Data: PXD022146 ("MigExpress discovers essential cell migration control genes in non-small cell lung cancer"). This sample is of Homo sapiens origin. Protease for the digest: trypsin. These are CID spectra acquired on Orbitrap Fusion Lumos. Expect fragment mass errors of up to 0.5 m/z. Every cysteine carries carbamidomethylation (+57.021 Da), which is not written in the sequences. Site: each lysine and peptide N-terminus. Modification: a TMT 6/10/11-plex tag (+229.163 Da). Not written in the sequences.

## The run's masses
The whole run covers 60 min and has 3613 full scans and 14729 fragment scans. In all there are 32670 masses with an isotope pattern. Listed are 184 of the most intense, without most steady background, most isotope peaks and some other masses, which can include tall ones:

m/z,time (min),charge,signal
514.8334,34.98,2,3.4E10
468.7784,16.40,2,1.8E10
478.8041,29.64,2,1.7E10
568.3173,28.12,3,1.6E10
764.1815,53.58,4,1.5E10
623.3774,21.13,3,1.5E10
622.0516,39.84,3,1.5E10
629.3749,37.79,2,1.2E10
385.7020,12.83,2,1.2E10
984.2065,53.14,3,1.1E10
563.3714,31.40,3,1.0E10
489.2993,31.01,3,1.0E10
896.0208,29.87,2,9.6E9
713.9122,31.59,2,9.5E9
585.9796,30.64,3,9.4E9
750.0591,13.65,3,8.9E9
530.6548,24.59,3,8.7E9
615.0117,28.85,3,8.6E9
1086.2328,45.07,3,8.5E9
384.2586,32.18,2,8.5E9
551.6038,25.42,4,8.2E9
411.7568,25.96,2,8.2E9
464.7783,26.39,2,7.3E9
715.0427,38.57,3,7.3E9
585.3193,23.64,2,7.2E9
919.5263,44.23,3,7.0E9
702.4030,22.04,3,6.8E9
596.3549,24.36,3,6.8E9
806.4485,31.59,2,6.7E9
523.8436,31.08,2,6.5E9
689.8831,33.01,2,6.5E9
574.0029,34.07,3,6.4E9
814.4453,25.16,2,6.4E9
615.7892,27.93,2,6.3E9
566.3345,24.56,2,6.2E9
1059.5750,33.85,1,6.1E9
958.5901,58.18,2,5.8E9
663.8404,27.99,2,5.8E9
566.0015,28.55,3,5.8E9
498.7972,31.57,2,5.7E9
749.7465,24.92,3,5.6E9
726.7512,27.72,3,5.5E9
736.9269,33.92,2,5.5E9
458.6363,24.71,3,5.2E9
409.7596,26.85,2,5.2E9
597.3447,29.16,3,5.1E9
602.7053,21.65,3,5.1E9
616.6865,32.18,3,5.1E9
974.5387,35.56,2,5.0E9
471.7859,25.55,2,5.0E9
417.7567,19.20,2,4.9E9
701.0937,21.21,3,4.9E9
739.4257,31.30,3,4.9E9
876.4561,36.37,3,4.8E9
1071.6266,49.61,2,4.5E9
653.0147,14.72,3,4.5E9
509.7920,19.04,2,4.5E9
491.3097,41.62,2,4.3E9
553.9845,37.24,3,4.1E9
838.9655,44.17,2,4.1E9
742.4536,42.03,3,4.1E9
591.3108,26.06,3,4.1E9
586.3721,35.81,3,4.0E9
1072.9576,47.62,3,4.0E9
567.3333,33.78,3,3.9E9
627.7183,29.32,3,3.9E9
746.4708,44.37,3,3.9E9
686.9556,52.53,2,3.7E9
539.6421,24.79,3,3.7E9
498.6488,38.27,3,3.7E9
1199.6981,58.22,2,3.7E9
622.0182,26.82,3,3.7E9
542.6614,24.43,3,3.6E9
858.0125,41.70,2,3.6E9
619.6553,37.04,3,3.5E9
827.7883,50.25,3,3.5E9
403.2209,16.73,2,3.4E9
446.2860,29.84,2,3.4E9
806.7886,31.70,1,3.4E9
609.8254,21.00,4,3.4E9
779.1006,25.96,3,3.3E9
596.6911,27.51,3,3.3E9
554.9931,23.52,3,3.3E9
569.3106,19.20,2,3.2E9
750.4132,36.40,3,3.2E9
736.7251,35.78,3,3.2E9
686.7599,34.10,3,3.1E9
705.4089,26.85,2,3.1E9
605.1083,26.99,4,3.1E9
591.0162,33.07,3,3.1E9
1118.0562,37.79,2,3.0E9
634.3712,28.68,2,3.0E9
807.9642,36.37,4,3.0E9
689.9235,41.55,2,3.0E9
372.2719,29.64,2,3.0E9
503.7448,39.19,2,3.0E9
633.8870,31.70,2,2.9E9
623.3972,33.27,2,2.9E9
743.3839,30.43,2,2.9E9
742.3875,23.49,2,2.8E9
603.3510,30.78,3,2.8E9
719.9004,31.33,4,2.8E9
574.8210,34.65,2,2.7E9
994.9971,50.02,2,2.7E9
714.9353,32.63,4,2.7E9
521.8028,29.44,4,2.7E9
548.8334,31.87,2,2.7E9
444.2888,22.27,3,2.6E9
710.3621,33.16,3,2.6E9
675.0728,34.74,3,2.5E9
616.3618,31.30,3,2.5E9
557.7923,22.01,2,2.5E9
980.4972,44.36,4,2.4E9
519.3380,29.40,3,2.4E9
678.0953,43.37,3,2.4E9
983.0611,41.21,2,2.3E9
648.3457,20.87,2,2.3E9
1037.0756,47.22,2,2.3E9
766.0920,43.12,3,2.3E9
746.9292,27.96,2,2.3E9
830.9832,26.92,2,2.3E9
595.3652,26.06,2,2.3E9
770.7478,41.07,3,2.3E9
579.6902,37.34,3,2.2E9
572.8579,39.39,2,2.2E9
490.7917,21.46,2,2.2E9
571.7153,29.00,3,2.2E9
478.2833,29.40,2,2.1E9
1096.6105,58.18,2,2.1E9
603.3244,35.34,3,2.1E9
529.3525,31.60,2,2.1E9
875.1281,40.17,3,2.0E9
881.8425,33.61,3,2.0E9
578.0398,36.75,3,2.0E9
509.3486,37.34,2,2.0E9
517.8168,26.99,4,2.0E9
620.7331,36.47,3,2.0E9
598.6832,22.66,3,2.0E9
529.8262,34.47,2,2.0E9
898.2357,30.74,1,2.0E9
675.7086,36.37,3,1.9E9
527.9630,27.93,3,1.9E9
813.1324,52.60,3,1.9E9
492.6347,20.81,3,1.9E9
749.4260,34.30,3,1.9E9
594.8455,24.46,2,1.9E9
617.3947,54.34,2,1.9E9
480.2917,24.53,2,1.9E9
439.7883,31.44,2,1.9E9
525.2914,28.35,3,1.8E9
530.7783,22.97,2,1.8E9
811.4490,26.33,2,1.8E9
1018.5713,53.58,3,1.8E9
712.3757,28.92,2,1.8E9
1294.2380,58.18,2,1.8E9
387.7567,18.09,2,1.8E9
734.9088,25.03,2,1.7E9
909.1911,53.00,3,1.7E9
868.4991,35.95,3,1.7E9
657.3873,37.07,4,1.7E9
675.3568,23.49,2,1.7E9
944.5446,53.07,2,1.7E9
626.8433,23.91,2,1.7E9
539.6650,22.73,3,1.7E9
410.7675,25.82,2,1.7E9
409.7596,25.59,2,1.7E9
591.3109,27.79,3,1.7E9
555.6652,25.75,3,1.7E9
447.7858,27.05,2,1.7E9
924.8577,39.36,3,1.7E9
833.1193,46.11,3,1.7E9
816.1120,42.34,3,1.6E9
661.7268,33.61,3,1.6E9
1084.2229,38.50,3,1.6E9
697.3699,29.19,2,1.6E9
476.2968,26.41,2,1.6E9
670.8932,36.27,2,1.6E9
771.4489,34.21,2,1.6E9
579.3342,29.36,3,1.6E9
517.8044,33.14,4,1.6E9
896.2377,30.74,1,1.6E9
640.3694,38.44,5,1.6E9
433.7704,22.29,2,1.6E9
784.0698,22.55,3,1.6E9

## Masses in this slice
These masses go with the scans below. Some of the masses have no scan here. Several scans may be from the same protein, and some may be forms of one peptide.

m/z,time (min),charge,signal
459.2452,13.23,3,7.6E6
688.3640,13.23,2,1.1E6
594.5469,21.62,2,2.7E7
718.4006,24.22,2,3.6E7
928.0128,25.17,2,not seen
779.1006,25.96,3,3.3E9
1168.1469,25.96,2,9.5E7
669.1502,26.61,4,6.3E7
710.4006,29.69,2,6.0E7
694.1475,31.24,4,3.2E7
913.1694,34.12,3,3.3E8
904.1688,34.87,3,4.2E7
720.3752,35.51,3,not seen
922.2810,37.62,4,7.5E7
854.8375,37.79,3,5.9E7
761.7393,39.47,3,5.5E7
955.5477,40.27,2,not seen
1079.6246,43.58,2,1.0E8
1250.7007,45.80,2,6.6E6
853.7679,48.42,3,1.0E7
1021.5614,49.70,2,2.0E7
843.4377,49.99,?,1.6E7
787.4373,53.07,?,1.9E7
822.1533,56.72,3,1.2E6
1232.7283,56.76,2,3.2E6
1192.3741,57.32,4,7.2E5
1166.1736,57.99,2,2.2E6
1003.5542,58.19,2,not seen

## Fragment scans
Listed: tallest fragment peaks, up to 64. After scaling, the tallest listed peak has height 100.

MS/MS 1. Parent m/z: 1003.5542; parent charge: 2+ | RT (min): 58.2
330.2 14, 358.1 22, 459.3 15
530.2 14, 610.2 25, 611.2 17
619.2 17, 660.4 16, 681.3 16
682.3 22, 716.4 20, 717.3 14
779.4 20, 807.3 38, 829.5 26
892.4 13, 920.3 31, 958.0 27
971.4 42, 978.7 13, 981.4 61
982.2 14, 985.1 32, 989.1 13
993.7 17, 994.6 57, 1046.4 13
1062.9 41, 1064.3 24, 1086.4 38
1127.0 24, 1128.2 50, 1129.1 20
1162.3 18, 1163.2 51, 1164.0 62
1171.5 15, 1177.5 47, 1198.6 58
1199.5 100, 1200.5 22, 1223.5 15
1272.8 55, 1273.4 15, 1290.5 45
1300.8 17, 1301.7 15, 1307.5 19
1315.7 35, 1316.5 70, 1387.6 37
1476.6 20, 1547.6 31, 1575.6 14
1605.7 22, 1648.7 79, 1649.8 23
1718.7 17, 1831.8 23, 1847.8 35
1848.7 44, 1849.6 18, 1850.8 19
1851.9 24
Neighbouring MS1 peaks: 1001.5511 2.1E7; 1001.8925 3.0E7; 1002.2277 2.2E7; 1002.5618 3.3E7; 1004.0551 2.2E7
Potential peptides:
1. QTCSTLSGLLWELIR (confidence 99%)
Protein: Argininosuccinate lyase (ASL, P04424)
Fragment annotation: {"y4": 530.2, "y5 +W": 716.4, "y6 +L": 829.5, "y9 +SGL": 1086.4, "y10 +L": 1199.5, "y11 +T": 1300.8, "y12 +S": 1387.6, "y13 +C": 1547.6, "y14 +T": 1648.7, "b1 +Q": 358.1, "b2 +T": 459.3, "b3 +C": 619.2, "b5 +ST": 807.3, "b6 +L": 920.3, "b8 +SG": 1064.3, "b9 +L": 1177.5, "b10 +L": 1290.5, "b11 +W": 1476.6, "b12 +E": 1605.7, "b13 +L": 1718.7, "b14 +I": 1831.8, "b8-H2O": 1046.4, "a1": 330.2, "a6": 892.4, "p-H2O 2+": 994.6, "y10 M+1": 1200.5, "y11 M+1": 1301.7, "y14 M+1": 1649.8}

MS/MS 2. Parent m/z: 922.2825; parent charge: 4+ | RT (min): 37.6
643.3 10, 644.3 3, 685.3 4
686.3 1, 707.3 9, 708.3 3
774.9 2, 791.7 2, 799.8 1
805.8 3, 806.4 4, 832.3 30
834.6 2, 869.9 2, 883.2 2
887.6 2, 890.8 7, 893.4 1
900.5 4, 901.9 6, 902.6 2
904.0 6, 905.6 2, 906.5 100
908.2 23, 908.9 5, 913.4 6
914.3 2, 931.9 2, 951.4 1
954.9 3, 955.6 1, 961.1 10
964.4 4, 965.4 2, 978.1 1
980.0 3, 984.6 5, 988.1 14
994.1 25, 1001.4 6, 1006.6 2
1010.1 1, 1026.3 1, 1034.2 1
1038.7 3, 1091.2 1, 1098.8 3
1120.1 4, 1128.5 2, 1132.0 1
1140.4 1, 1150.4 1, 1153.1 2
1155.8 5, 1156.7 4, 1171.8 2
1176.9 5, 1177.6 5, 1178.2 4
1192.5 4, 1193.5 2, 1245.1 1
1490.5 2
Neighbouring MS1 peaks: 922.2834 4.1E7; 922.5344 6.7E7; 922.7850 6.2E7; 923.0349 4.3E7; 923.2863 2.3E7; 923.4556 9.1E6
Potential peptides:
1. VSGPDLDLNLKGPSLKGDLDASVPSM[Oxidation]K (confidence 99%)
Protein: Neuroblast differentiation-associated protein AHNAK (AHNAK, Q09666)
Fragment annotation: {"y4": 707.3, "y5 +V": 806.4, "y7 +AS": 964.4, "y9 +LD": 1192.5, "y16 2+": 1038.7, "b5": 685.3, "b7 +LD": 913.4, "b12 2+": 834.6, "b18 3+": 832.3, "b20 3+ +LD": 908.2, "b22 3+ +AS": 961.1, "b23 3+ +V": 994.1, "y13-H2O 2+": 908.9, "b23-H2O 3+ or b23-NH3 3+": 988.1, "b5 M+1": 686.3, "y4 M+1": 708.3, "b7 M+1": 914.3, "y7 M+1": 965.4, "y9 M+1": 1193.5}

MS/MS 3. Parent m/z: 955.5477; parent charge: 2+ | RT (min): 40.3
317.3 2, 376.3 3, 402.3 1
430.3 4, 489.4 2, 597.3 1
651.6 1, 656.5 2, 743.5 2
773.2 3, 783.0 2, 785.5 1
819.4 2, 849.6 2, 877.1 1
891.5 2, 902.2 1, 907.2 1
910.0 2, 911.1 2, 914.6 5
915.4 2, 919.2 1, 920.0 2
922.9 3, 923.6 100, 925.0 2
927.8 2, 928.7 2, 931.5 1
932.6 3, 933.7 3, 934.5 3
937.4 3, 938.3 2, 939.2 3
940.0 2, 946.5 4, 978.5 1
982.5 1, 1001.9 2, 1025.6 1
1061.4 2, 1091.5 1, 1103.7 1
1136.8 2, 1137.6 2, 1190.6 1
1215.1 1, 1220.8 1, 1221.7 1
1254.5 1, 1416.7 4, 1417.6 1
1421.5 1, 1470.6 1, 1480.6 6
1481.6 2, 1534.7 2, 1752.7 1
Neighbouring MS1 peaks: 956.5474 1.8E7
Potential peptides:
1. SLPEYLENM[Oxidation]VIK (confidence 90%)
Protein: THO complex subunit 1 (THOC1, Q96FV9)
Fragment annotation: {"y1 +K": 376.3, "y2 +I": 489.4, "b2 +SL": 430.3, "b4 +PE": 656.5, "b6 +YL": 932.6, "b6-H2O": 914.6, "p-H2O 2+": 946.5}

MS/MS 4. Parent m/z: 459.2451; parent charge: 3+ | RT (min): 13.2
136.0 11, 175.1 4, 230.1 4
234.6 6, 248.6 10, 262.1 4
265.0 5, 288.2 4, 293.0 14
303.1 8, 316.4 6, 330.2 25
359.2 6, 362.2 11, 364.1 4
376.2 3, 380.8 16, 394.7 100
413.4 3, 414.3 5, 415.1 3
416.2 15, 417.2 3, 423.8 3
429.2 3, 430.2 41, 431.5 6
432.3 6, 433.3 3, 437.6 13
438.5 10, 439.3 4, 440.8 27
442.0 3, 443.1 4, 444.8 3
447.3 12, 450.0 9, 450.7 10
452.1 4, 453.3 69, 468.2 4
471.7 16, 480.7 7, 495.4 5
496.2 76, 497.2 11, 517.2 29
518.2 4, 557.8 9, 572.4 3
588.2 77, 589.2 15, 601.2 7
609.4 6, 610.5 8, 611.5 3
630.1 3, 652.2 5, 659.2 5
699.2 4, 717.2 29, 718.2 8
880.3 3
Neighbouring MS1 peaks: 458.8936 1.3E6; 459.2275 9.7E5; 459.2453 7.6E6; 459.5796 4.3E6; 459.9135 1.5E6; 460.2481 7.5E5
Potential peptides:
1. EHYEATIQR (confidence 99%)
Protein: Centrosomal protein of 131 kDa (CEP131, Q9UPN4)
Fragment annotation: {"y1 +R": 175.1, "y2 +Q": 303.1, "y3 +I": 416.2, "y4 +T": 517.2, "y5 +A": 588.2, "y6 +E": 717.2, "y7 +Y": 880.3, "y7 2+": 440.8, "b2 +EH": 496.2, "b2 2+": 248.6, "b3 +Y": 659.2, "b3 2+": 330.2, "b4 2+ +E": 394.7, "b5 2+ +A": 430.2, "b6 2+ +T": 480.7, "b8 2+ +IQ": 601.2, "b6-H2O 2+": 471.7, "a2": 468.2, "p-H2O 3+": 453.3, "Y immonium": 136.0, "y3 M+1": 417.2, "b2 M+1": 497.2, "y4 M+1": 518.2, "y5 M+1": 589.2, "y6 M+1": 718.2}

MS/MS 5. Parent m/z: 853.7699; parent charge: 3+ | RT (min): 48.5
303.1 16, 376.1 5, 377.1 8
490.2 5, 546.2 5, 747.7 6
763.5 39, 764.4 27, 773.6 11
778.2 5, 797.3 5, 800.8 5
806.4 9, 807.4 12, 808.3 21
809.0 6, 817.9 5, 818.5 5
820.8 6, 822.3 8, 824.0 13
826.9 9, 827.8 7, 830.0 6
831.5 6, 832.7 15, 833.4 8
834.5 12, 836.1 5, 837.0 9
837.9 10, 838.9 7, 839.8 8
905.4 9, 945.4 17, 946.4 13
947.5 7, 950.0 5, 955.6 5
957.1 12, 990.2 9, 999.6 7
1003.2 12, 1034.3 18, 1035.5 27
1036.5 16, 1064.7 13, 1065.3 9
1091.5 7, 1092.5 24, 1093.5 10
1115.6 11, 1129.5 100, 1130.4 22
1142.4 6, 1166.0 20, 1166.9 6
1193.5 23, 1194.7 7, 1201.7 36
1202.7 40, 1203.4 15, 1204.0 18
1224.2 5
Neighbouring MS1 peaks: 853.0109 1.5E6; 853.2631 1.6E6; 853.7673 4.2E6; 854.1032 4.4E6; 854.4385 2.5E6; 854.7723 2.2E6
Potential peptides:
1. FLCGVVEGFYGRPWVMEQR (confidence 99%)
Protein: Protein O-GlcNAcase (OGA, O60502)
Fragment annotation: {"y2 +QR": 303.1, "y7": 945.4, "y12 2+": 763.5, "y16 2+": 955.6, "y17 2+ +C": 1035.5, "y18 2+ +L": 1092.5, "b1 +F": 377.1, "b2 +L": 490.2, "b5 +CGV": 806.4, "b6 +V": 905.4, "b7 +E": 1034.3, "b8 +G": 1091.5, "b12 2+": 808.3, "b16 2+": 1064.7, "b17 2+ +E": 1129.5, "b18 2+ +Q": 1193.5, "b15-H2O 2+": 990.2, "y7 M+1": 946.4}

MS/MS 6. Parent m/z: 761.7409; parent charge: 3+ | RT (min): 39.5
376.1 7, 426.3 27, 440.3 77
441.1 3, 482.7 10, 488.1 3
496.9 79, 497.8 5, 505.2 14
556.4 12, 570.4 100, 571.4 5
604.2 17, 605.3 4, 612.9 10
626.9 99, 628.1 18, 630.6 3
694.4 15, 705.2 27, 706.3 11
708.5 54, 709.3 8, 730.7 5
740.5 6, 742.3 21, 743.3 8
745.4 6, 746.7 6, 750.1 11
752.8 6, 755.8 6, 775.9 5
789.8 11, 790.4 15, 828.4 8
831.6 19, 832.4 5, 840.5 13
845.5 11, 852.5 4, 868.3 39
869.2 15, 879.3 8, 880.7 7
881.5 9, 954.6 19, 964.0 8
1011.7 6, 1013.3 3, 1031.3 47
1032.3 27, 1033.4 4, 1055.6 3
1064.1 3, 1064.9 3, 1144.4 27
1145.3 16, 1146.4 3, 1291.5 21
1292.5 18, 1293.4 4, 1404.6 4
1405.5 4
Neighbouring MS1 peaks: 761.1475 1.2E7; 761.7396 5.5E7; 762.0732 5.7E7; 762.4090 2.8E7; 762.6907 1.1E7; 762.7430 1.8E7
Potential peptides:
1. LVGEGGHLFLYYTVENSR (confidence 99%)
Protein: Ribosomal oxygenase 1 (RIOX1, Q9H6W3)
Fragment annotation: {"y3 +NSR": 376.1, "y4 +E": 505.2, "y5 +V": 604.2, "y6 +T": 705.2, "y7 +Y": 868.3, "y8 +Y": 1031.3, "y9 +L": 1144.4, "y10 +F": 1291.5, "y11 +L": 1404.6, "y14 2+ +GGH": 828.4, "b6": 742.3, "b7 +H": 879.3, "b7 2+": 440.3, "b8 2+ +L": 496.9, "b9 2+ +F": 570.4, "b10 2+ +L": 626.9, "b11 2+ +Y": 708.5, "b12 2+ +Y": 790.4, "b13 2+ +T": 840.5, "b15 2+ +VE": 954.6, "b16 2+ +N": 1011.7, "y4-NH3": 488.1, "y8-H2O": 1013.3, "b13-H2O 2+": 831.6, "y5 M+1": 605.3, "y6 M+1": 706.3, "b6 M+1": 743.3, "y7 M+1": 869.2, "y8 M+1": 1032.3, "y9 M+1": 1145.3, "y10 M+1": 1292.5, "y11 M+1": 1405.5}

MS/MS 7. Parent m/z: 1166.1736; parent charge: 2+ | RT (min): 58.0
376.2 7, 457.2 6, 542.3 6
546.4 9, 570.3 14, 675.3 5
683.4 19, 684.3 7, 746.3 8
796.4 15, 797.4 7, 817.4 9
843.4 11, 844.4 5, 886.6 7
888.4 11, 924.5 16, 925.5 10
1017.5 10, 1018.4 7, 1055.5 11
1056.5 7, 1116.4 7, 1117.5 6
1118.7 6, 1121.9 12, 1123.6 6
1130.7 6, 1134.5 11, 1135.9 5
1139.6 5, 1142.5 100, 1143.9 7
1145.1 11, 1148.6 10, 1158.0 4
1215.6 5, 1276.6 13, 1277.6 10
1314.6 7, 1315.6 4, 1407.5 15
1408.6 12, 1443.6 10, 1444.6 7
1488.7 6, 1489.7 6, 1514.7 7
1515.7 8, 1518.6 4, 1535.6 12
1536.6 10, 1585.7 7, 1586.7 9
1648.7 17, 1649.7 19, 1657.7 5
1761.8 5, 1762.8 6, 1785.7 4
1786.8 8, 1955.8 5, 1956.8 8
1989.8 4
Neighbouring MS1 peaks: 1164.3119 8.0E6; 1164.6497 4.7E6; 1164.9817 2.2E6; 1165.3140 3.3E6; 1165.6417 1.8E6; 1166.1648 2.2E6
Potential peptides:
1. INLILQMCVEAAAEAVK (confidence 90%)
Protein: Bifunctional UDP-N-acetylglucosamine 2-epimerase/N-acetylmannosamine kinase (GNE, Q9Y223)
Fragment annotation: {"y1 +K": 376.2, "y3 +AV": 546.4, "y4 +E": 675.3, "y5 +A": 746.3, "y6 +A": 817.4, "y7 +A": 888.4, "y8 +E": 1017.5, "y9 +V": 1116.4, "y10 +C": 1276.6, "y11 +M": 1407.5, "y12 +Q": 1535.6, "y13 +L": 1648.7, "y14 +I": 1761.8, "b3 +INL": 570.3, "b4 +I": 683.4, "b5 +L": 796.4, "b6 +Q": 924.5, "b7 +M": 1055.5, "b8 +C": 1215.6, "b9 +V": 1314.6, "b10 +E": 1443.6, "b11 +A": 1514.7, "b12 +A": 1585.7, "b14 +AE": 1785.7, "b16 +AV": 1955.8, "y12-NH3": 1518.6, "a3": 542.3, "b4 M+1": 684.3, "b5 M+1": 797.4, "b6 M+1": 925.5, "y8 M+1": 1018.4, "b7 M+1": 1056.5, "y10 M+1": 1277.6, "b9 M+1": 1315.6, "y11 M+1": 1408.6, "b10 M+1": 1444.6, "b11 M+1": 1515.7, "y12 M+1": 1536.6, "y13 M+1": 1649.7, "y14 M+1": 1762.8}

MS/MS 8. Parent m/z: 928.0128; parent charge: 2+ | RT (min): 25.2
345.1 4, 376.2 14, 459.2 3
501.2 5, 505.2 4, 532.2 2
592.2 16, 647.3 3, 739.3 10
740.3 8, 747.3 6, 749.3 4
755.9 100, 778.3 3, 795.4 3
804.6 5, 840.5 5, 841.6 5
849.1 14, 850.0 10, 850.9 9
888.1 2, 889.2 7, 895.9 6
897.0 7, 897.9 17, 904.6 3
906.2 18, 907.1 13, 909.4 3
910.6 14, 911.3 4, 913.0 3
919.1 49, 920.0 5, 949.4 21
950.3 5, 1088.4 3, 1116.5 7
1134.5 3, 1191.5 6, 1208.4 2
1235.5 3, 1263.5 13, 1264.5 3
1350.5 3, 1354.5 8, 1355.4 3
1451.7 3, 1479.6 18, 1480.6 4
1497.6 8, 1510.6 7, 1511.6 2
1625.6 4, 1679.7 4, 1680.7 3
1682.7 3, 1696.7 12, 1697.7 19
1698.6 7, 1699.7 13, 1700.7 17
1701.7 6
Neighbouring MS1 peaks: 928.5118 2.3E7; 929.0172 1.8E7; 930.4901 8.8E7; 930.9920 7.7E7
Potential peptides:
1. DRYGGQPLFSEK (confidence 99%)
Protein: Heterogeneous nuclear ribonucleoprotein U-like protein 2 (HNRNPUL2, Q1KMD3)
Fragment annotation: {"y1 +K": 376.2, "y2 +E": 505.2, "y3 +S": 592.2, "y4 +F": 739.3, "y6 +PL": 949.4, "y8 +GQ": 1134.5, "y9 +G": 1191.5, "y10 +Y": 1354.5, "y11 +R": 1510.6, "y11 2+": 755.9, "b1 +D": 345.1, "b2 +R": 501.2, "b5 +YGG": 778.3, "b6 +Q": 906.2, "b9 +PLF": 1263.5, "b10 +S": 1350.5, "b11 +E": 1479.6, "b3-NH3": 647.3, "b6-NH3": 889.2, "a8": 1088.4, "a9": 1235.5, "a11": 1451.7, "p-H2O 2+": 919.1, "b6 M+1": 907.1, "y6 M+1": 950.3, "b9 M+1": 1264.5, "y10 M+1": 1355.4, "b11 M+1": 1480.6, "y11 M+1": 1511.6}

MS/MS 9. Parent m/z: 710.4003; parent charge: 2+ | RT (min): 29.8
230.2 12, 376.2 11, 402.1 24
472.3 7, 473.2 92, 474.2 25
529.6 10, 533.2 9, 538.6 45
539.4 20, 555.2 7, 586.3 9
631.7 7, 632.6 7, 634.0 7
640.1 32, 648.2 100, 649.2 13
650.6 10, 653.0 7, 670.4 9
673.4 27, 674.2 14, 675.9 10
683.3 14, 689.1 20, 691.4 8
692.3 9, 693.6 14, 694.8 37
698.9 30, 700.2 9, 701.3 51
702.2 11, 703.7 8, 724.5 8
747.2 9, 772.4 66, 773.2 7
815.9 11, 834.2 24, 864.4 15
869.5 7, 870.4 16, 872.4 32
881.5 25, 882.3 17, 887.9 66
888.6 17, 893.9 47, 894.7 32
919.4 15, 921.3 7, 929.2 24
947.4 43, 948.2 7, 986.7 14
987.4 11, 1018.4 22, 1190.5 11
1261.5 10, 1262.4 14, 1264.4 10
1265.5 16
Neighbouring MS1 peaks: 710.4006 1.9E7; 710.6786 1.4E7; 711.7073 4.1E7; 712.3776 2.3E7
Potential peptides:
1. GDMDVSLPK (confidence 99%)
Protein: Neuroblast differentiation-associated protein AHNAK (AHNAK, Q09666)
Fragment annotation: {"y1 +K": 376.2, "y2 +P": 473.2, "y3 +L": 586.3, "y4 +S": 673.4, "y5 +V": 772.4, "y7 +MD": 1018.4, "b2 +GD": 402.1, "b3 +M": 533.2, "b4 +D": 648.2, "b5 +V": 747.2, "b6 +S": 834.2, "b7 +L": 947.4, "y6-H2O": 869.5, "y6-NH3": 870.4, "p-H2O 2+": 701.3, "y2 M+1": 474.2, "b4 M+1": 649.2, "y5 M+1": 773.2, "b7 M+1": 948.2}

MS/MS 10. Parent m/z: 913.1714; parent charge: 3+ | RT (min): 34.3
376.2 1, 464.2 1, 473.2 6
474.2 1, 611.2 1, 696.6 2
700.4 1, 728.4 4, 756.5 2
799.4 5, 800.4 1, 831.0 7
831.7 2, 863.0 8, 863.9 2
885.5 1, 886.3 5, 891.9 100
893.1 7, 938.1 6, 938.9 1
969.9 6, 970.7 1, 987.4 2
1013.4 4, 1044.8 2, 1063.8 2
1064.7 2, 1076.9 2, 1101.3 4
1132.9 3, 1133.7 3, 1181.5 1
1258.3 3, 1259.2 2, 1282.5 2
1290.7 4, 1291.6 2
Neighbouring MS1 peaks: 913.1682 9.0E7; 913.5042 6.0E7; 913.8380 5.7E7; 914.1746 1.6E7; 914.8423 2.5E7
Potential peptides:
1. FSM[Oxidation]PGFKGEGPDVDVNLPK (confidence 99%)
Protein: Neuroblast differentiation-associated protein AHNAK (AHNAK, Q09666)
Fragment annotation: {"y2 +PK": 473.2, "y5 +VNL": 799.4, "y7 +VD": 1013.4, "y10 +GPD": 1282.5, "b9 2+": 728.4, "b12 2+ +GPD": 863.0, "b14 2+ +VD": 969.9, "b17 2+ +VNL": 1132.9, "y2 M+1": 474.2, "y5 M+1": 800.4}

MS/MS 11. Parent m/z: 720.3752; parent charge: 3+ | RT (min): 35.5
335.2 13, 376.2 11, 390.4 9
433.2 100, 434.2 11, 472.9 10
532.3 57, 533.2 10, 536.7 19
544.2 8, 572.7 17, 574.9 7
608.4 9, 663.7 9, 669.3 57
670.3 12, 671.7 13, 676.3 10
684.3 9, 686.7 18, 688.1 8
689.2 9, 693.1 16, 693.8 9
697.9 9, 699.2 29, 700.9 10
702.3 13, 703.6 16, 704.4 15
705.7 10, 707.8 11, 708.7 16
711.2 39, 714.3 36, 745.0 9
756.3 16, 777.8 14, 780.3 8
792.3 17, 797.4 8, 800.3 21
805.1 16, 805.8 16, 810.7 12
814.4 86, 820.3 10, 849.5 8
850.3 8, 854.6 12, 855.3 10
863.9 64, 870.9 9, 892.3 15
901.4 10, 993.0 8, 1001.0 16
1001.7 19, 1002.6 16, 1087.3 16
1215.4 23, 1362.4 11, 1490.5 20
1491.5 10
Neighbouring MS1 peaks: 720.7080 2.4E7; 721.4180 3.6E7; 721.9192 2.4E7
Potential peptides:
1. EYFSW[Oxidation]EGAFQHVGK (confidence 75%)
Protein: Elongation factor 1-gamma (EEF1G, P26641), if the peptide is right
Fragment annotation: {"y1 +K": 376.2, "y2 +G": 433.2, "y3 +V": 532.3, "y4 +H": 669.3, "y5 +Q": 797.4, "y6 2+ +F": 472.9, "y8 2+ +GA": 536.7, "y10 2+ +W[Oxidation]E": 702.3, "y13 2+ +YFS": 901.4, "b4": 756.3, "b6 +W[Oxidation]E": 1087.3, "b6 2+": 544.2, "b7 2+ +G": 572.7, "b8 +A": 1215.4, "b8 2+": 608.4, "b9 +F": 1362.4, "b11 2+ +QH": 814.4, "b12 2+ +V": 863.9, "y5-NH3": 780.3, "y4 2+ or b3 2+": 335.2, "b10 or y11": 1490.5, "p-H2O 3+": 714.3, "y2 M+1": 434.2, "y3 M+1": 533.2, "y4 M+1": 670.3}

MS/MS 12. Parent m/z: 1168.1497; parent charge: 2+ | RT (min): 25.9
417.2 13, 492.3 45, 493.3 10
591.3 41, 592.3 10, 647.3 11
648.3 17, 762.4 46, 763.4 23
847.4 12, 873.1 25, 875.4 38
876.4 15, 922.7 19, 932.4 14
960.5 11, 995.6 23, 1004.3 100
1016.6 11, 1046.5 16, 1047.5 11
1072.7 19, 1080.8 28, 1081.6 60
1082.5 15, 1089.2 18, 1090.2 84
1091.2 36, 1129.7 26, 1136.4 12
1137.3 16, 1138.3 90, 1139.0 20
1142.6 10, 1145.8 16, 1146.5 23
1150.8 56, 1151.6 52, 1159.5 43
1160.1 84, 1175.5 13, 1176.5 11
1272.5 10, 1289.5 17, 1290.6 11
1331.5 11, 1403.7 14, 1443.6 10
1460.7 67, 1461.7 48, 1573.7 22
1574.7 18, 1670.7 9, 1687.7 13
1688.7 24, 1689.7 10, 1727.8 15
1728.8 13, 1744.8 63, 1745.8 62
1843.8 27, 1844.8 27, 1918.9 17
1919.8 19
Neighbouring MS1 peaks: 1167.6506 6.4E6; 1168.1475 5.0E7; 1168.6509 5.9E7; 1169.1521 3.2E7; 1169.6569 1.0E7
Potential peptides:
1. VYVGNLGNNGNKTELER (confidence 99%)
Protein: Serine/arginine-rich splicing factor 3 (SRSF3, P84103)
Fragment annotation: {"y3 +LER": 417.2, "y5 +TE": 647.3, "y8 +GNK": 1175.5, "y9 +N": 1289.5, "y10 +N": 1403.7, "y11 +G": 1460.7, "y12 +L": 1573.7, "y13 +N": 1687.7, "y14 +G": 1744.8, "y14 2+": 873.1, "y15 +V": 1843.8, "y15 2+": 922.7, "b2 +VY": 492.3, "b3 +V": 591.3, "b4 +G": 648.3, "b5 +N": 762.4, "b6 +L": 875.4, "b7 +G": 932.4, "b8 +N": 1046.5, "b11 +NGN": 1331.5, "b12 +K": 1688.7, "b14 +TE": 1918.9, "b15 2+ +L": 1016.6, "y9-NH3": 1272.5, "y11-NH3": 1443.6, "y14-NH3": 1727.8, "b9-H2O": 1142.6, "a6": 847.4, "y6 or y16 2+": 1004.3, "b12-H2O or y13-NH3": 1670.7, "p-H2O 2+": 1159.5, "p-NH3 2+": 1160.1, "b2 M+1": 493.3, "b3 M+1": 592.3, "b5 M+1": 763.4, "b6 M+1": 876.4, "b8 M+1": 1047.5, "y8 M+1": 1176.5, "y9 M+1": 1290.6, "y11 M+1": 1461.7, "y12 M+1": 1574.7, "b12 M+1": 1689.7, "y14-NH3 M+1": 1728.8, "y14 M+1": 1745.8, "y15 M+1": 1844.8, "b14 M+1": 1919.8}

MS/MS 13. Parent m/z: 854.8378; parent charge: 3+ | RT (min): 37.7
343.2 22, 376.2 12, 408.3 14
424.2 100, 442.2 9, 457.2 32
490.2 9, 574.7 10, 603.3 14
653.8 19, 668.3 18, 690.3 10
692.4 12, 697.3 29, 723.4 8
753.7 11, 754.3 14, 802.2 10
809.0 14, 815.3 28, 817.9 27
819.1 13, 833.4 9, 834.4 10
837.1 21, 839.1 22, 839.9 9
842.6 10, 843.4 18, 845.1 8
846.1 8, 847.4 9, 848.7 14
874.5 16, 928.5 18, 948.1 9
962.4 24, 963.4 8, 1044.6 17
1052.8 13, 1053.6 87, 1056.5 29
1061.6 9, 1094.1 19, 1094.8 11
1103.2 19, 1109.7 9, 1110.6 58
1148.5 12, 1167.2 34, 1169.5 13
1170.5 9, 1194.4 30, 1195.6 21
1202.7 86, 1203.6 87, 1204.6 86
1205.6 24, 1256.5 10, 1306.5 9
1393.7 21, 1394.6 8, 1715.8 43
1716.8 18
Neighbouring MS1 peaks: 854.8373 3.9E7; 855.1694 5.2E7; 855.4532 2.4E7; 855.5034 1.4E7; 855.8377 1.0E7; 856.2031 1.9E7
Potential peptides:
1. LNPNFLQLSTGSVDKNK (confidence 99%)
Protein: CCR4-NOT transcription complex subunit 4 (CNOT4, O95628)
Fragment annotation: {"y1 +K": 376.2, "y2 +N": 490.2, "y3 +K": 847.4, "y3 2+": 424.2, "y4 +D": 962.4, "y5 +V": 1061.6, "y6 +S": 1148.5, "y7 2+ +G": 603.3, "y8 +T": 1306.5, "y8 2+": 653.8, "y9 +S": 1393.7, "y9 2+": 697.3, "y10 2+ +L": 754.3, "y11 2+ +Q": 817.9, "y12 2+ +L": 874.5, "y13 2+ +F": 948.1, "y15 2+ +PN": 1053.6, "y16 2+ +N": 1110.6, "b1 +L": 343.2, "b2 +N": 457.2, "b4 +PN": 668.3, "b5 +F": 815.3, "b6 +L": 928.5, "b7 +Q": 1056.5, "b8 +L": 1169.5, "b9 +S": 1256.5, "b14": 1715.8, "b16 2+ +KN": 1094.1, "y11-H2O 2+": 809.0, "y15-H2O 2+ or y5-NH3": 1044.6, "y4 M+1": 963.4, "b8 M+1": 1170.5, "y9 M+1": 1394.6, "b14 M+1": 1716.8}

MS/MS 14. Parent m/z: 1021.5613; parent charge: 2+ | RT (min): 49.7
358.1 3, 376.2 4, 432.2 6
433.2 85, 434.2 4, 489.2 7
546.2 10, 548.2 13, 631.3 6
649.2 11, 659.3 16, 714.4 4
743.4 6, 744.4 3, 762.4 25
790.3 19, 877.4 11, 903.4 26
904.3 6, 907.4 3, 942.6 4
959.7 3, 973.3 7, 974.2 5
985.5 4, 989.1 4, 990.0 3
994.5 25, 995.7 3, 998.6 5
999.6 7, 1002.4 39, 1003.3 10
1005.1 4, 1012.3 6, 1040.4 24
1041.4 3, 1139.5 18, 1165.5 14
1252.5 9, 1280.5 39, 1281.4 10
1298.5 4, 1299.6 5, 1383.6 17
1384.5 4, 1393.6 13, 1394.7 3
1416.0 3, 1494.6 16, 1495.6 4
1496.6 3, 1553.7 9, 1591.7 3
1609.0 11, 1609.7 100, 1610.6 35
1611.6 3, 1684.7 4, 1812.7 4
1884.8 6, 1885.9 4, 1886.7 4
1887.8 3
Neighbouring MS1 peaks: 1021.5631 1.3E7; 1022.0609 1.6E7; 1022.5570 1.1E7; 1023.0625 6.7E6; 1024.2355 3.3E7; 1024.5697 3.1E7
Potential peptides:
1. GAMGIMLVYDITN[Deamidated]GK (confidence 99%)
Protein: Ras-related protein Rab-10 (RAB10, P61026)
Fragment annotation: {"y1 +K": 376.2, "y2 +G": 433.2, "y3 +N[Deamidated]": 548.2, "y4 +T": 649.2, "y5 +I": 762.4, "y6 +D": 877.4, "y7 +Y": 1040.4, "y8 +V": 1139.5, "y9 +L": 1252.5, "y10 +M": 1383.6, "y12 +GI": 1553.7, "y13 +M": 1684.7, "b3 +GAM": 489.2, "b4 +G": 546.2, "b5 +I": 659.3, "b6 +M": 790.3, "b7 +L": 903.4, "b8 +V": 1002.4, "b9 +Y": 1165.5, "b10 +D": 1280.5, "b11 +I": 1393.6, "b12 +T": 1494.6, "b13 +N[Deamidated]": 1609.7, "b13-H2O": 1591.7, "y2 M+1": 434.2, "b7 M+1": 904.3, "b8 M+1": 1003.3, "y7 M+1": 1041.4, "b10 M+1": 1281.4, "y10 M+1": 1384.5, "b11 M+1": 1394.7, "b12 M+1": 1495.6, "b13 M+1": 1610.6}

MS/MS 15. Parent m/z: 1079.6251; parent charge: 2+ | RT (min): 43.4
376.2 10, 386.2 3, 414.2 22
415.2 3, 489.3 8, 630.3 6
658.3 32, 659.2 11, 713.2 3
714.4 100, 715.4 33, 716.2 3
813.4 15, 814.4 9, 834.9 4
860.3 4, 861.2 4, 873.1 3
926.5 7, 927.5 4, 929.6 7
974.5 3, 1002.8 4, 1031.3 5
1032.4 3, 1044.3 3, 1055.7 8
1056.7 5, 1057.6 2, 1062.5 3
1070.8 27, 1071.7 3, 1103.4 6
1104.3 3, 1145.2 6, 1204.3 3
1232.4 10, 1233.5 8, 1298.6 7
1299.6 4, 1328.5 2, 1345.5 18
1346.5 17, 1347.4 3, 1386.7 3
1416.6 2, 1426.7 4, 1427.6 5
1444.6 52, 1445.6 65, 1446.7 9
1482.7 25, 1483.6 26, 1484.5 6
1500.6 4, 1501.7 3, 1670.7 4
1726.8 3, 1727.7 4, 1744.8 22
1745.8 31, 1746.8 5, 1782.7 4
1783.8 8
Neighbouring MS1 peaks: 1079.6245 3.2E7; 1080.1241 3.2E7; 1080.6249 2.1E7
Potential peptides:
1. ALPFW[Oxidation]NEEIVPQIK (confidence 90%)
Protein: Phosphoglycerate mutase 1 (PGAM1, P18669) (or a close relative)
Fragment annotation: {"y1 +K": 376.2, "y2 +I": 489.3, "y4 +PQ": 714.4, "y5 +V": 813.4, "y6 +I": 926.5, "y7 +E": 1055.7, "y9 +NE": 1298.6, "y10 +W[Oxidation]": 1500.6, "y12 +PF": 1744.8, "y13 2+ +L": 929.6, "b2 +AL": 414.2, "b4 +PF": 658.3, "b5 +W[Oxidation]": 860.3, "b6 +N": 974.5, "b7 +E": 1103.4, "b8 +E": 1232.4, "b9 +I": 1345.5, "b10 +V": 1444.6, "y10-H2O": 1482.7, "y10-NH3": 1483.6, "y12-H2O": 1726.8, "y12-NH3": 1727.7, "b9-NH3": 1328.5, "b10-H2O": 1426.7, "b10-NH3": 1427.6, "a2": 386.2, "a4": 630.3, "a10": 1416.6, "p-H2O 2+": 1070.8, "b2 M+1": 415.2, "b4 M+1": 659.2, "y4 M+1": 715.4, "y5 M+1": 814.4, "y6 M+1": 927.5, "y7 M+1": 1056.7, "b7 M+1": 1104.3, "b8 M+1": 1233.5, "y9 M+1": 1299.6, "b9 M+1": 1346.5, "y10-NH3 M+1": 1484.5, "y10 M+1": 1501.7}

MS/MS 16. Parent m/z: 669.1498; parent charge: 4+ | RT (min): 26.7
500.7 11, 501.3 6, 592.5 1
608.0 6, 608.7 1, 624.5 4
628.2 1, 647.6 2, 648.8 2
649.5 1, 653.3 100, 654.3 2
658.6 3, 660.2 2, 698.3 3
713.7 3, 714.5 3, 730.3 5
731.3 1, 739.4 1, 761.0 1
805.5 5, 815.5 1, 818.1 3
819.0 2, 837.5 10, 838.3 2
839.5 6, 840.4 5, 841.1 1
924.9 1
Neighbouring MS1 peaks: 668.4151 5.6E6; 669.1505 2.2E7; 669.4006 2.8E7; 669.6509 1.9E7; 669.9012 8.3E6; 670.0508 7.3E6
Potential peptides:
1. VEGEM[Oxidation]KVPDVDIKGPK (confidence 90%)
Protein: Neuroblast differentiation-associated protein AHNAK (AHNAK, Q09666)
Fragment annotation: {"y5 2+": 500.7, "y7 2+ +VD": 608.0, "b7 2+": 624.5, "b9 2+ +PD": 730.3, "b11 2+ +VD": 837.5}

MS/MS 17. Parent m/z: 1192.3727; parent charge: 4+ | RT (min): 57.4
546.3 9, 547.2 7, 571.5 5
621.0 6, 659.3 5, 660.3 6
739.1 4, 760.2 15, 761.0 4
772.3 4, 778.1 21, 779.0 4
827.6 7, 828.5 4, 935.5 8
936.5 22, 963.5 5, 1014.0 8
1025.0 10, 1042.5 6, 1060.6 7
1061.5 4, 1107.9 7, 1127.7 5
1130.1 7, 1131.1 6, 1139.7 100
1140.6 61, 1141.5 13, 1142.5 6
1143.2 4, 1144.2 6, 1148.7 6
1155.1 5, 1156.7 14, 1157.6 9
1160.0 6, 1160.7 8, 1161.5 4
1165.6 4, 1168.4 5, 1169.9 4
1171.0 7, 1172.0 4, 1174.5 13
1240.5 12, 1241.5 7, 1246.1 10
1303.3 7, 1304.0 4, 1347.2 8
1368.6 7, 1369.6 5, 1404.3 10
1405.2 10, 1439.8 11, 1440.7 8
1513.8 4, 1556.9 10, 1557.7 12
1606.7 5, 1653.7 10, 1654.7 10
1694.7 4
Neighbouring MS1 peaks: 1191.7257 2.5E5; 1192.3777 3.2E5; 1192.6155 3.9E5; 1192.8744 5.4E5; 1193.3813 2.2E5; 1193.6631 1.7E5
Potential peptides:
1. GSTPEAAAQVVQWVSFADSDIVPPASTWVFPTLGIM[Oxidation]HHNK picked at isotope +1 (confidence 85%)
Protein: Elongation factor 1-gamma (EEF1G, P26641)
Fragment annotation: {"y14 2+": 963.5, "y18 2+": 1139.7, "y20 2+ +IV": 1246.1, "y21 2+ +D": 1303.3, "y23 2+ +DS": 1404.3, "y23 3+": 936.5, "y24 2+ +A": 1439.8, "y26 2+ +SF": 1556.9, "b6": 772.3, "b11": 1240.5, "b12 +Q": 1368.6, "b13 2+ +W": 778.1, "b14 +V": 1653.7, "b11 M+1": 1241.5, "b12 M+1": 1369.6, "b14 M+1": 1654.7}

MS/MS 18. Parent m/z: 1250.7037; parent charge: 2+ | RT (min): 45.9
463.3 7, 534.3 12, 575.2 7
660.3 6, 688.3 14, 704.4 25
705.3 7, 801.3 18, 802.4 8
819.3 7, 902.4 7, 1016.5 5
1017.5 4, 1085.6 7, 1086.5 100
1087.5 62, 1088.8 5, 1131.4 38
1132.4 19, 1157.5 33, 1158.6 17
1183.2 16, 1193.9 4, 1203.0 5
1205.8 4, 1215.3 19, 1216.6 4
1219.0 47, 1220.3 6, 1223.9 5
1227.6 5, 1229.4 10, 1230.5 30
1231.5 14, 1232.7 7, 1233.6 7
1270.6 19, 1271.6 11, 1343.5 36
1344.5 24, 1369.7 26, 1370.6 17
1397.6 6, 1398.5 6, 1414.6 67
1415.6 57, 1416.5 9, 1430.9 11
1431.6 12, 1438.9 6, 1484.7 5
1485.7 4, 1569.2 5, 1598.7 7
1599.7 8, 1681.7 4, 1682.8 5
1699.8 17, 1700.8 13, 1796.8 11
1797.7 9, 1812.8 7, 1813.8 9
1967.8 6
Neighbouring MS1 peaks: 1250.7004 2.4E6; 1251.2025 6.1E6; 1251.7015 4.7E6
Potential peptides:
1. ANCIITNDVLAPAVDAVASK (confidence 99%)
Protein: Acyl-coenzyme A synthetase ACSM3, mitochondrial (ACSM3, Q53FZ2)
Fragment annotation: {"y2 +SK": 463.3, "y3 +A": 534.3, "y5 +AV": 704.4, "y6 +D": 819.3, "y9 +PAV": 1086.5, "y10 +A": 1157.5, "y11 +L": 1270.6, "y12 +V": 1369.7, "y13 +D": 1484.7, "y14 +N": 1598.7, "y15 +T": 1699.8, "y16 +I": 1812.8, "b3 +ANC": 575.2, "b4 +I": 688.3, "b5 +I": 801.3, "b6 +T": 902.4, "b7 +N": 1016.5, "b8 +D": 1131.4, "b9 +V": 1230.5, "b10 +L": 1343.5, "b11 +A": 1414.6, "b15": 1796.8, "y15-NH3": 1682.8, "b11-NH3": 1397.6, "a4": 660.3, "y5 M+1": 705.3, "b7 M+1": 1017.5, "y9 M+1": 1087.5, "b8 M+1": 1132.4, "y10 M+1": 1158.6, "b9 M+1": 1231.5, "y11 M+1": 1271.6, "b10 M+1": 1344.5, "y12 M+1": 1370.6, "b11-NH3 M+1": 1398.5, "b11 M+1": 1415.6, "y13 M+1": 1485.7, "y14 M+1": 1599.7, "y15 M+1": 1700.8, "b15 M+1": 1797.7, "y16 M+1": 1813.8}

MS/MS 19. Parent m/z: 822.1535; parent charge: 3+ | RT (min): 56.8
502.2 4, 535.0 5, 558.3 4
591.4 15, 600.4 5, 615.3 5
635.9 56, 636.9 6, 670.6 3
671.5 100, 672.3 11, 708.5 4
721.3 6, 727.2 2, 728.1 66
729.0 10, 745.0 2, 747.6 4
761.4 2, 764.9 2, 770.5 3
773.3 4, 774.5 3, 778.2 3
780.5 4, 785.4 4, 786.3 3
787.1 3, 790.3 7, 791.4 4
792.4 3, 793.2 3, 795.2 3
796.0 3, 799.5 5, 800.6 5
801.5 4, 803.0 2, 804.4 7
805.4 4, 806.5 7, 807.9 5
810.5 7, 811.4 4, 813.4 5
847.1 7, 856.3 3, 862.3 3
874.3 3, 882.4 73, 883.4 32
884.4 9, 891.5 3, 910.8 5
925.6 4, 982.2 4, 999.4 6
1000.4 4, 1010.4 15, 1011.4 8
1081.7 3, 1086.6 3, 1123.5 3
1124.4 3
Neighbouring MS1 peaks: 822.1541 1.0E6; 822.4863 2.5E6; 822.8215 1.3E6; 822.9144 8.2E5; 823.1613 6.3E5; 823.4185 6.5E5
Potential peptides:
1. TEEAILISLAALQPGLIQAGAR (confidence 99%)
Protein: 28S rRNA (uridine-N(3))-methyltransferase (SPOUT1, Q5T280)
Fragment annotation: {"y5": 502.2, "y6 +I": 615.3, "y8 +GL": 785.4, "y9 +P": 882.4, "y10 +Q": 1010.4, "y11 +L": 1123.5, "b5": 773.3, "b7 +LI": 999.4, "b8 +S": 1086.6, "b10 2+ +LA": 635.9, "b11 2+ +A": 671.5, "b12 2+ +L": 728.1, "b9-H2O 2+": 591.4, "y8 M+1": 786.3, "y9 M+1": 883.4, "b7 M+1": 1000.4, "y10 M+1": 1011.4}

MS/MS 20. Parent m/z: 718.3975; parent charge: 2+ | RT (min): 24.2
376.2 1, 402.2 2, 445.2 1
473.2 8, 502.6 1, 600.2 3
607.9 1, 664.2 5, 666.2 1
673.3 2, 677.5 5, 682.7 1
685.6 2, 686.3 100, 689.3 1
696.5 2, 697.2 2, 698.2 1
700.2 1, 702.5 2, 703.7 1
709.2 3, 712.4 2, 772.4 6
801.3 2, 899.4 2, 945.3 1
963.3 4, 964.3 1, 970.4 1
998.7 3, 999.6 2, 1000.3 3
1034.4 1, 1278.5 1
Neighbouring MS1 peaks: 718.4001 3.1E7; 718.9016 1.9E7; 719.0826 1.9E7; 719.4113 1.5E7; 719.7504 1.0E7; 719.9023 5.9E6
Relative to scan 9, this peptide measures about 15.99 Da heavier. The peaks in common include scan 9's b2, y2, y4 and y5. Moved by the same mass: scan 9's b4 to 664.2, b7 to 963.3.
Potential peptides:
1. GDM[Oxidation]DVSLPK (confidence 80%)
2. GDM[Oxidation]DISVPK (confidence 5%)
The fragments do not clearly separate these candidates.
Protein: Neuroblast differentiation-associated protein AHNAK (AHNAK, Q09666), if the peptide is right
Fragment annotation under the best match: {"y2 +PK": 473.2, "y4 +SL": 673.3, "y5 +V": 772.4, "b2 +GD": 402.2, "b4 +M[Oxidation]D": 664.2, "b7 +VSL": 963.3, "p-H2O 2+": 709.2, "b7 M+1": 964.3}

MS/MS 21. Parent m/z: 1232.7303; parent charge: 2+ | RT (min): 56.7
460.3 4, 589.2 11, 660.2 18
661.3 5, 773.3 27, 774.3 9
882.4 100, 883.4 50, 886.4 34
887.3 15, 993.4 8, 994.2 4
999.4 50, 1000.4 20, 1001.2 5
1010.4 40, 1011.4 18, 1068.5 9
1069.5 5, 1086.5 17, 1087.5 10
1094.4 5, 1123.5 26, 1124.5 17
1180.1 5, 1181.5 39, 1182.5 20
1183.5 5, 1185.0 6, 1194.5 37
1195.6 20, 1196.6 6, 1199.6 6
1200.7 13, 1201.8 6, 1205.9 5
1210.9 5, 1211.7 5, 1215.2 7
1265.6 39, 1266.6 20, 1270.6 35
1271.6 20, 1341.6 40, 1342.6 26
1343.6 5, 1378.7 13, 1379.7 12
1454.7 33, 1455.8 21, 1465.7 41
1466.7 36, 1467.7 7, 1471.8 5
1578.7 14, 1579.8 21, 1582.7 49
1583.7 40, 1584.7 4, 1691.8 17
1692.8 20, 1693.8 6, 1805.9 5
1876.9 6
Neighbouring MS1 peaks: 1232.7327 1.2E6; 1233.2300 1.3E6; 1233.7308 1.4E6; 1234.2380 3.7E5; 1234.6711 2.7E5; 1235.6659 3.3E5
Same neutral mass as scan 19, in a different charge state and at about the same time. The peaks in common include scan 19's b5, b7, b8, y9, y10 and y11.
Potential peptides:
1. TEEAILISLAALQPGLIQAGAR (confidence 99%)
Protein: 28S rRNA (uridine-N(3))-methyltransferase (SPOUT1, Q5T280)
Fragment annotation: {"y9": 882.4, "y10 +Q": 1010.4, "y11 +L": 1123.5, "y12 +A": 1194.5, "y13 +A": 1265.6, "y14 +L": 1378.7, "y15 +S": 1465.7, "y16 +I": 1578.7, "y17 +L": 1691.8, "b2 +TE": 460.3, "b3 +E": 589.2, "b4 +A": 660.2, "b5 +I": 773.3, "b6 +L": 886.4, "b7 +I": 999.4, "b8 +S": 1086.5, "b9 +L": 1199.6, "b10 +A": 1270.6, "b11 +A": 1341.6, "b12 +L": 1454.7, "b13 +Q": 1582.7, "y10-NH3": 993.4, "b8-H2O": 1068.5, "b9-H2O": 1181.5, "b4 M+1": 661.3, "b5 M+1": 774.3, "y9 M+1": 883.4, "b6 M+1": 887.3, "y10-NH3 M+1": 994.2, "b7 M+1": 1000.4, "y10 M+1": 1011.4, "b8 M+1": 1087.5, "y11 M+1": 1124.5, "b9-H2O M+1": 1182.5, "y12 M+1": 1195.6, "y13 M+1": 1266.6, "b10 M+1": 1271.6, "b11 M+1": 1342.6, "y14 M+1": 1379.7, "b12 M+1": 1455.8, "y15 M+1": 1466.7, "b13 M+1": 1583.7, "y17 M+1": 1692.8}

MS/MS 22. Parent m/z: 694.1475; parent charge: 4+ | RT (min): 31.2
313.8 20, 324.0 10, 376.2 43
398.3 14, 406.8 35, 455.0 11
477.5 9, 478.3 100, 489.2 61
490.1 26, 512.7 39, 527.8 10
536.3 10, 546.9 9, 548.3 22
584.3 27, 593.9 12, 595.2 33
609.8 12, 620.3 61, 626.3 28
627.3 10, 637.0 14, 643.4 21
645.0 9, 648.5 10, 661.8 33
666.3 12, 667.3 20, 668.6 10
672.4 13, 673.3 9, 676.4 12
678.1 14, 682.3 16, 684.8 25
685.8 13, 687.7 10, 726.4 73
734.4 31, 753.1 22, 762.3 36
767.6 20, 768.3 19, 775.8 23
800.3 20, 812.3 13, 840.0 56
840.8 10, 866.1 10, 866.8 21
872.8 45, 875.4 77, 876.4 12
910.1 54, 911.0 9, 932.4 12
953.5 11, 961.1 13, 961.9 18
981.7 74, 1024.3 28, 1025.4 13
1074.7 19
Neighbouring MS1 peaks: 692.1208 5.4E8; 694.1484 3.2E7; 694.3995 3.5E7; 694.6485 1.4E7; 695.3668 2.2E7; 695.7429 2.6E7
Potential peptides:
1. GPKVDVNAPDVQAPDWHLK (confidence 99%)
Protein: Neuroblast differentiation-associated protein AHNAK (AHNAK, Q09666)
Fragment annotation: {"y1 +K": 376.2, "y2 +L": 489.2, "y3 +H": 626.3, "y3 2+": 313.8, "y4 +W": 812.3, "y4 2+": 406.8, "y6 +PD": 1024.3, "y9 2+ +VQA": 661.8, "y14 2+": 910.1, "b5 2+": 478.3, "b6 2+ +V": 527.8, "b8 2+ +NA": 620.3, "b10 2+ +PD": 726.4, "b11 2+ +V": 775.8, "b12 2+ +Q": 840.0, "b13 2+ +A": 875.4, "b15 2+ +PD": 981.7, "b16 2+ +W": 1074.7, "b17 3+ +H": 762.3, "y6 2+ or y11 3+": 512.7, "y2 M+1": 490.1, "y3 M+1": 627.3, "y6 M+1": 1025.4}

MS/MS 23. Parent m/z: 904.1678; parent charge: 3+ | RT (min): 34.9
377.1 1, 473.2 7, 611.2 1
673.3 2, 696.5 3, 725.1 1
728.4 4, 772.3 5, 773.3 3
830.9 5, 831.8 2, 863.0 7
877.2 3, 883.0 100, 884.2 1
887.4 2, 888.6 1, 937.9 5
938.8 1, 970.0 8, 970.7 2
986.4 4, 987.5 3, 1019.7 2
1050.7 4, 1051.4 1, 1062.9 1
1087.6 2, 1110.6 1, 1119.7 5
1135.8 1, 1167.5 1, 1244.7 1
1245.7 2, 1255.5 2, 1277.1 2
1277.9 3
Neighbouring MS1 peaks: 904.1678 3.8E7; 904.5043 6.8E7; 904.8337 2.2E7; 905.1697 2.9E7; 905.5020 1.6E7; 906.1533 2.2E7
Potential peptides:
1. FSM[Oxidation]PGFKGEGPDVDVSLPK (confidence 99%)
Protein: Neuroblast differentiation-associated protein AHNAK (AHNAK, Q09666)
Fragment annotation: {"y2 +PK": 473.2, "y4 +SL": 673.3, "y5 +V": 772.3, "y6 +D": 887.4, "y7 +V": 986.4, "y10 +GPD": 1255.5, "y16 2+": 1050.7, "b1 +F": 377.1, "b3 +SM[Oxidation]": 611.2, "b9 2+": 728.4, "b12 2+ +GPD": 863.0, "b14 2+ +VD": 970.0, "b15 2+ +V": 1019.7, "b17 2+ +SL": 1119.7, "y5 M+1": 773.3, "y7 M+1": 987.5}

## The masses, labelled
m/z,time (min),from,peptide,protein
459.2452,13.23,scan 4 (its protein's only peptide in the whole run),EHYEATIQR,CEP131 (rests on one peptide)
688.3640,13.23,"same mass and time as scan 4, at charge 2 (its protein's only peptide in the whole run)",EHYEATIQR,CEP131 (rests on one peptide)
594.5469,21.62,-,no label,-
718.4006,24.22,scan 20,GDM[Oxidation]DVSLPK (uncertain),"AHNAK, if the peptide is right"
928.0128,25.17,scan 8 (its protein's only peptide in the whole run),DRYGGQPLFSEK,HNRNPUL2 (rests on one peptide)
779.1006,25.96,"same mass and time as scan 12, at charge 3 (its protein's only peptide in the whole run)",VYVGNLGNNGNKTELER,SRSF3 (rests on one peptide)
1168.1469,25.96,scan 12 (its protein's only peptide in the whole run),VYVGNLGNNGNKTELER,SRSF3 (rests on one peptide)
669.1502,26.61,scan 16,VEGEM[Oxidation]KVPDVDIKGPK,AHNAK
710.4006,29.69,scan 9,GDMDVSLPK,AHNAK
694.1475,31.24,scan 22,GPKVDVNAPDVQAPDWHLK,AHNAK
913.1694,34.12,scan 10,FSM[Oxidation]PGFKGEGPDVDVNLPK,AHNAK
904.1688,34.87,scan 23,FSM[Oxidation]PGFKGEGPDVDVSLPK,AHNAK
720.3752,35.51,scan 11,EYFSW[Oxidation]EGAFQHVGK (uncertain),"EEF1G, if the peptide is right"
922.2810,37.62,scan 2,VSGPDLDLNLKGPSLKGDLDASVPSM[Oxidation]K,AHNAK
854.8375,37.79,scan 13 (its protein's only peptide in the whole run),LNPNFLQLSTGSVDKNK,CNOT4 (rests on one peptide)
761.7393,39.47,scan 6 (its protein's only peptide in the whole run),LVGEGGHLFLYYTVENSR,RIOX1 (rests on one peptide)
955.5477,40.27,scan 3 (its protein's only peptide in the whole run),SLPEYLENM[Oxidation]VIK,THOC1 (rests on one peptide)
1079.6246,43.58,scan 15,ALPFW[Oxidation]NEEIVPQIK,PGAM1 (or a close relative)
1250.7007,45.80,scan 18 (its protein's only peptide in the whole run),ANCIITNDVLAPAVDAVASK,ACSM3 (rests on one peptide)
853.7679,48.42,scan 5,FLCGVVEGFYGRPWVMEQR,OGA
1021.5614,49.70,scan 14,GAMGIMLVYDITN[Deamidated]GK,RAB10
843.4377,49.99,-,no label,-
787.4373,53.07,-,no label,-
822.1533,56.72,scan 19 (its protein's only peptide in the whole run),TEEAILISLAALQPGLIQAGAR,SPOUT1 (rests on one peptide)
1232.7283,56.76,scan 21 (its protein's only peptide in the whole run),TEEAILISLAALQPGLIQAGAR,SPOUT1 (rests on one peptide)
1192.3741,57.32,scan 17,GSTPEAAAQVVQWVSFADSDIVPPASTWVFPTLGIM[Oxidation]HHNK picked at isotope +1,EEF1G
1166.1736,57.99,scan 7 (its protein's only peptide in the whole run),INLILQMCVEAAAEAVK,GNE (rests on one peptide)
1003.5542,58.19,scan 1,QTCSTLSGLLWELIR,ASL

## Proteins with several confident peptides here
- Scans 2, 9, 10, 16, 22 and 23: 6 peptides of Neuroblast differentiation-associated protein AHNAK (AHNAK, Q09666). These scans cover residues 1348-1363, 2491-2509, 3030-3048, 3107-3115, 4788-4806 and 5297-5323 of its 5890 residues. Scan 20 may belong here too.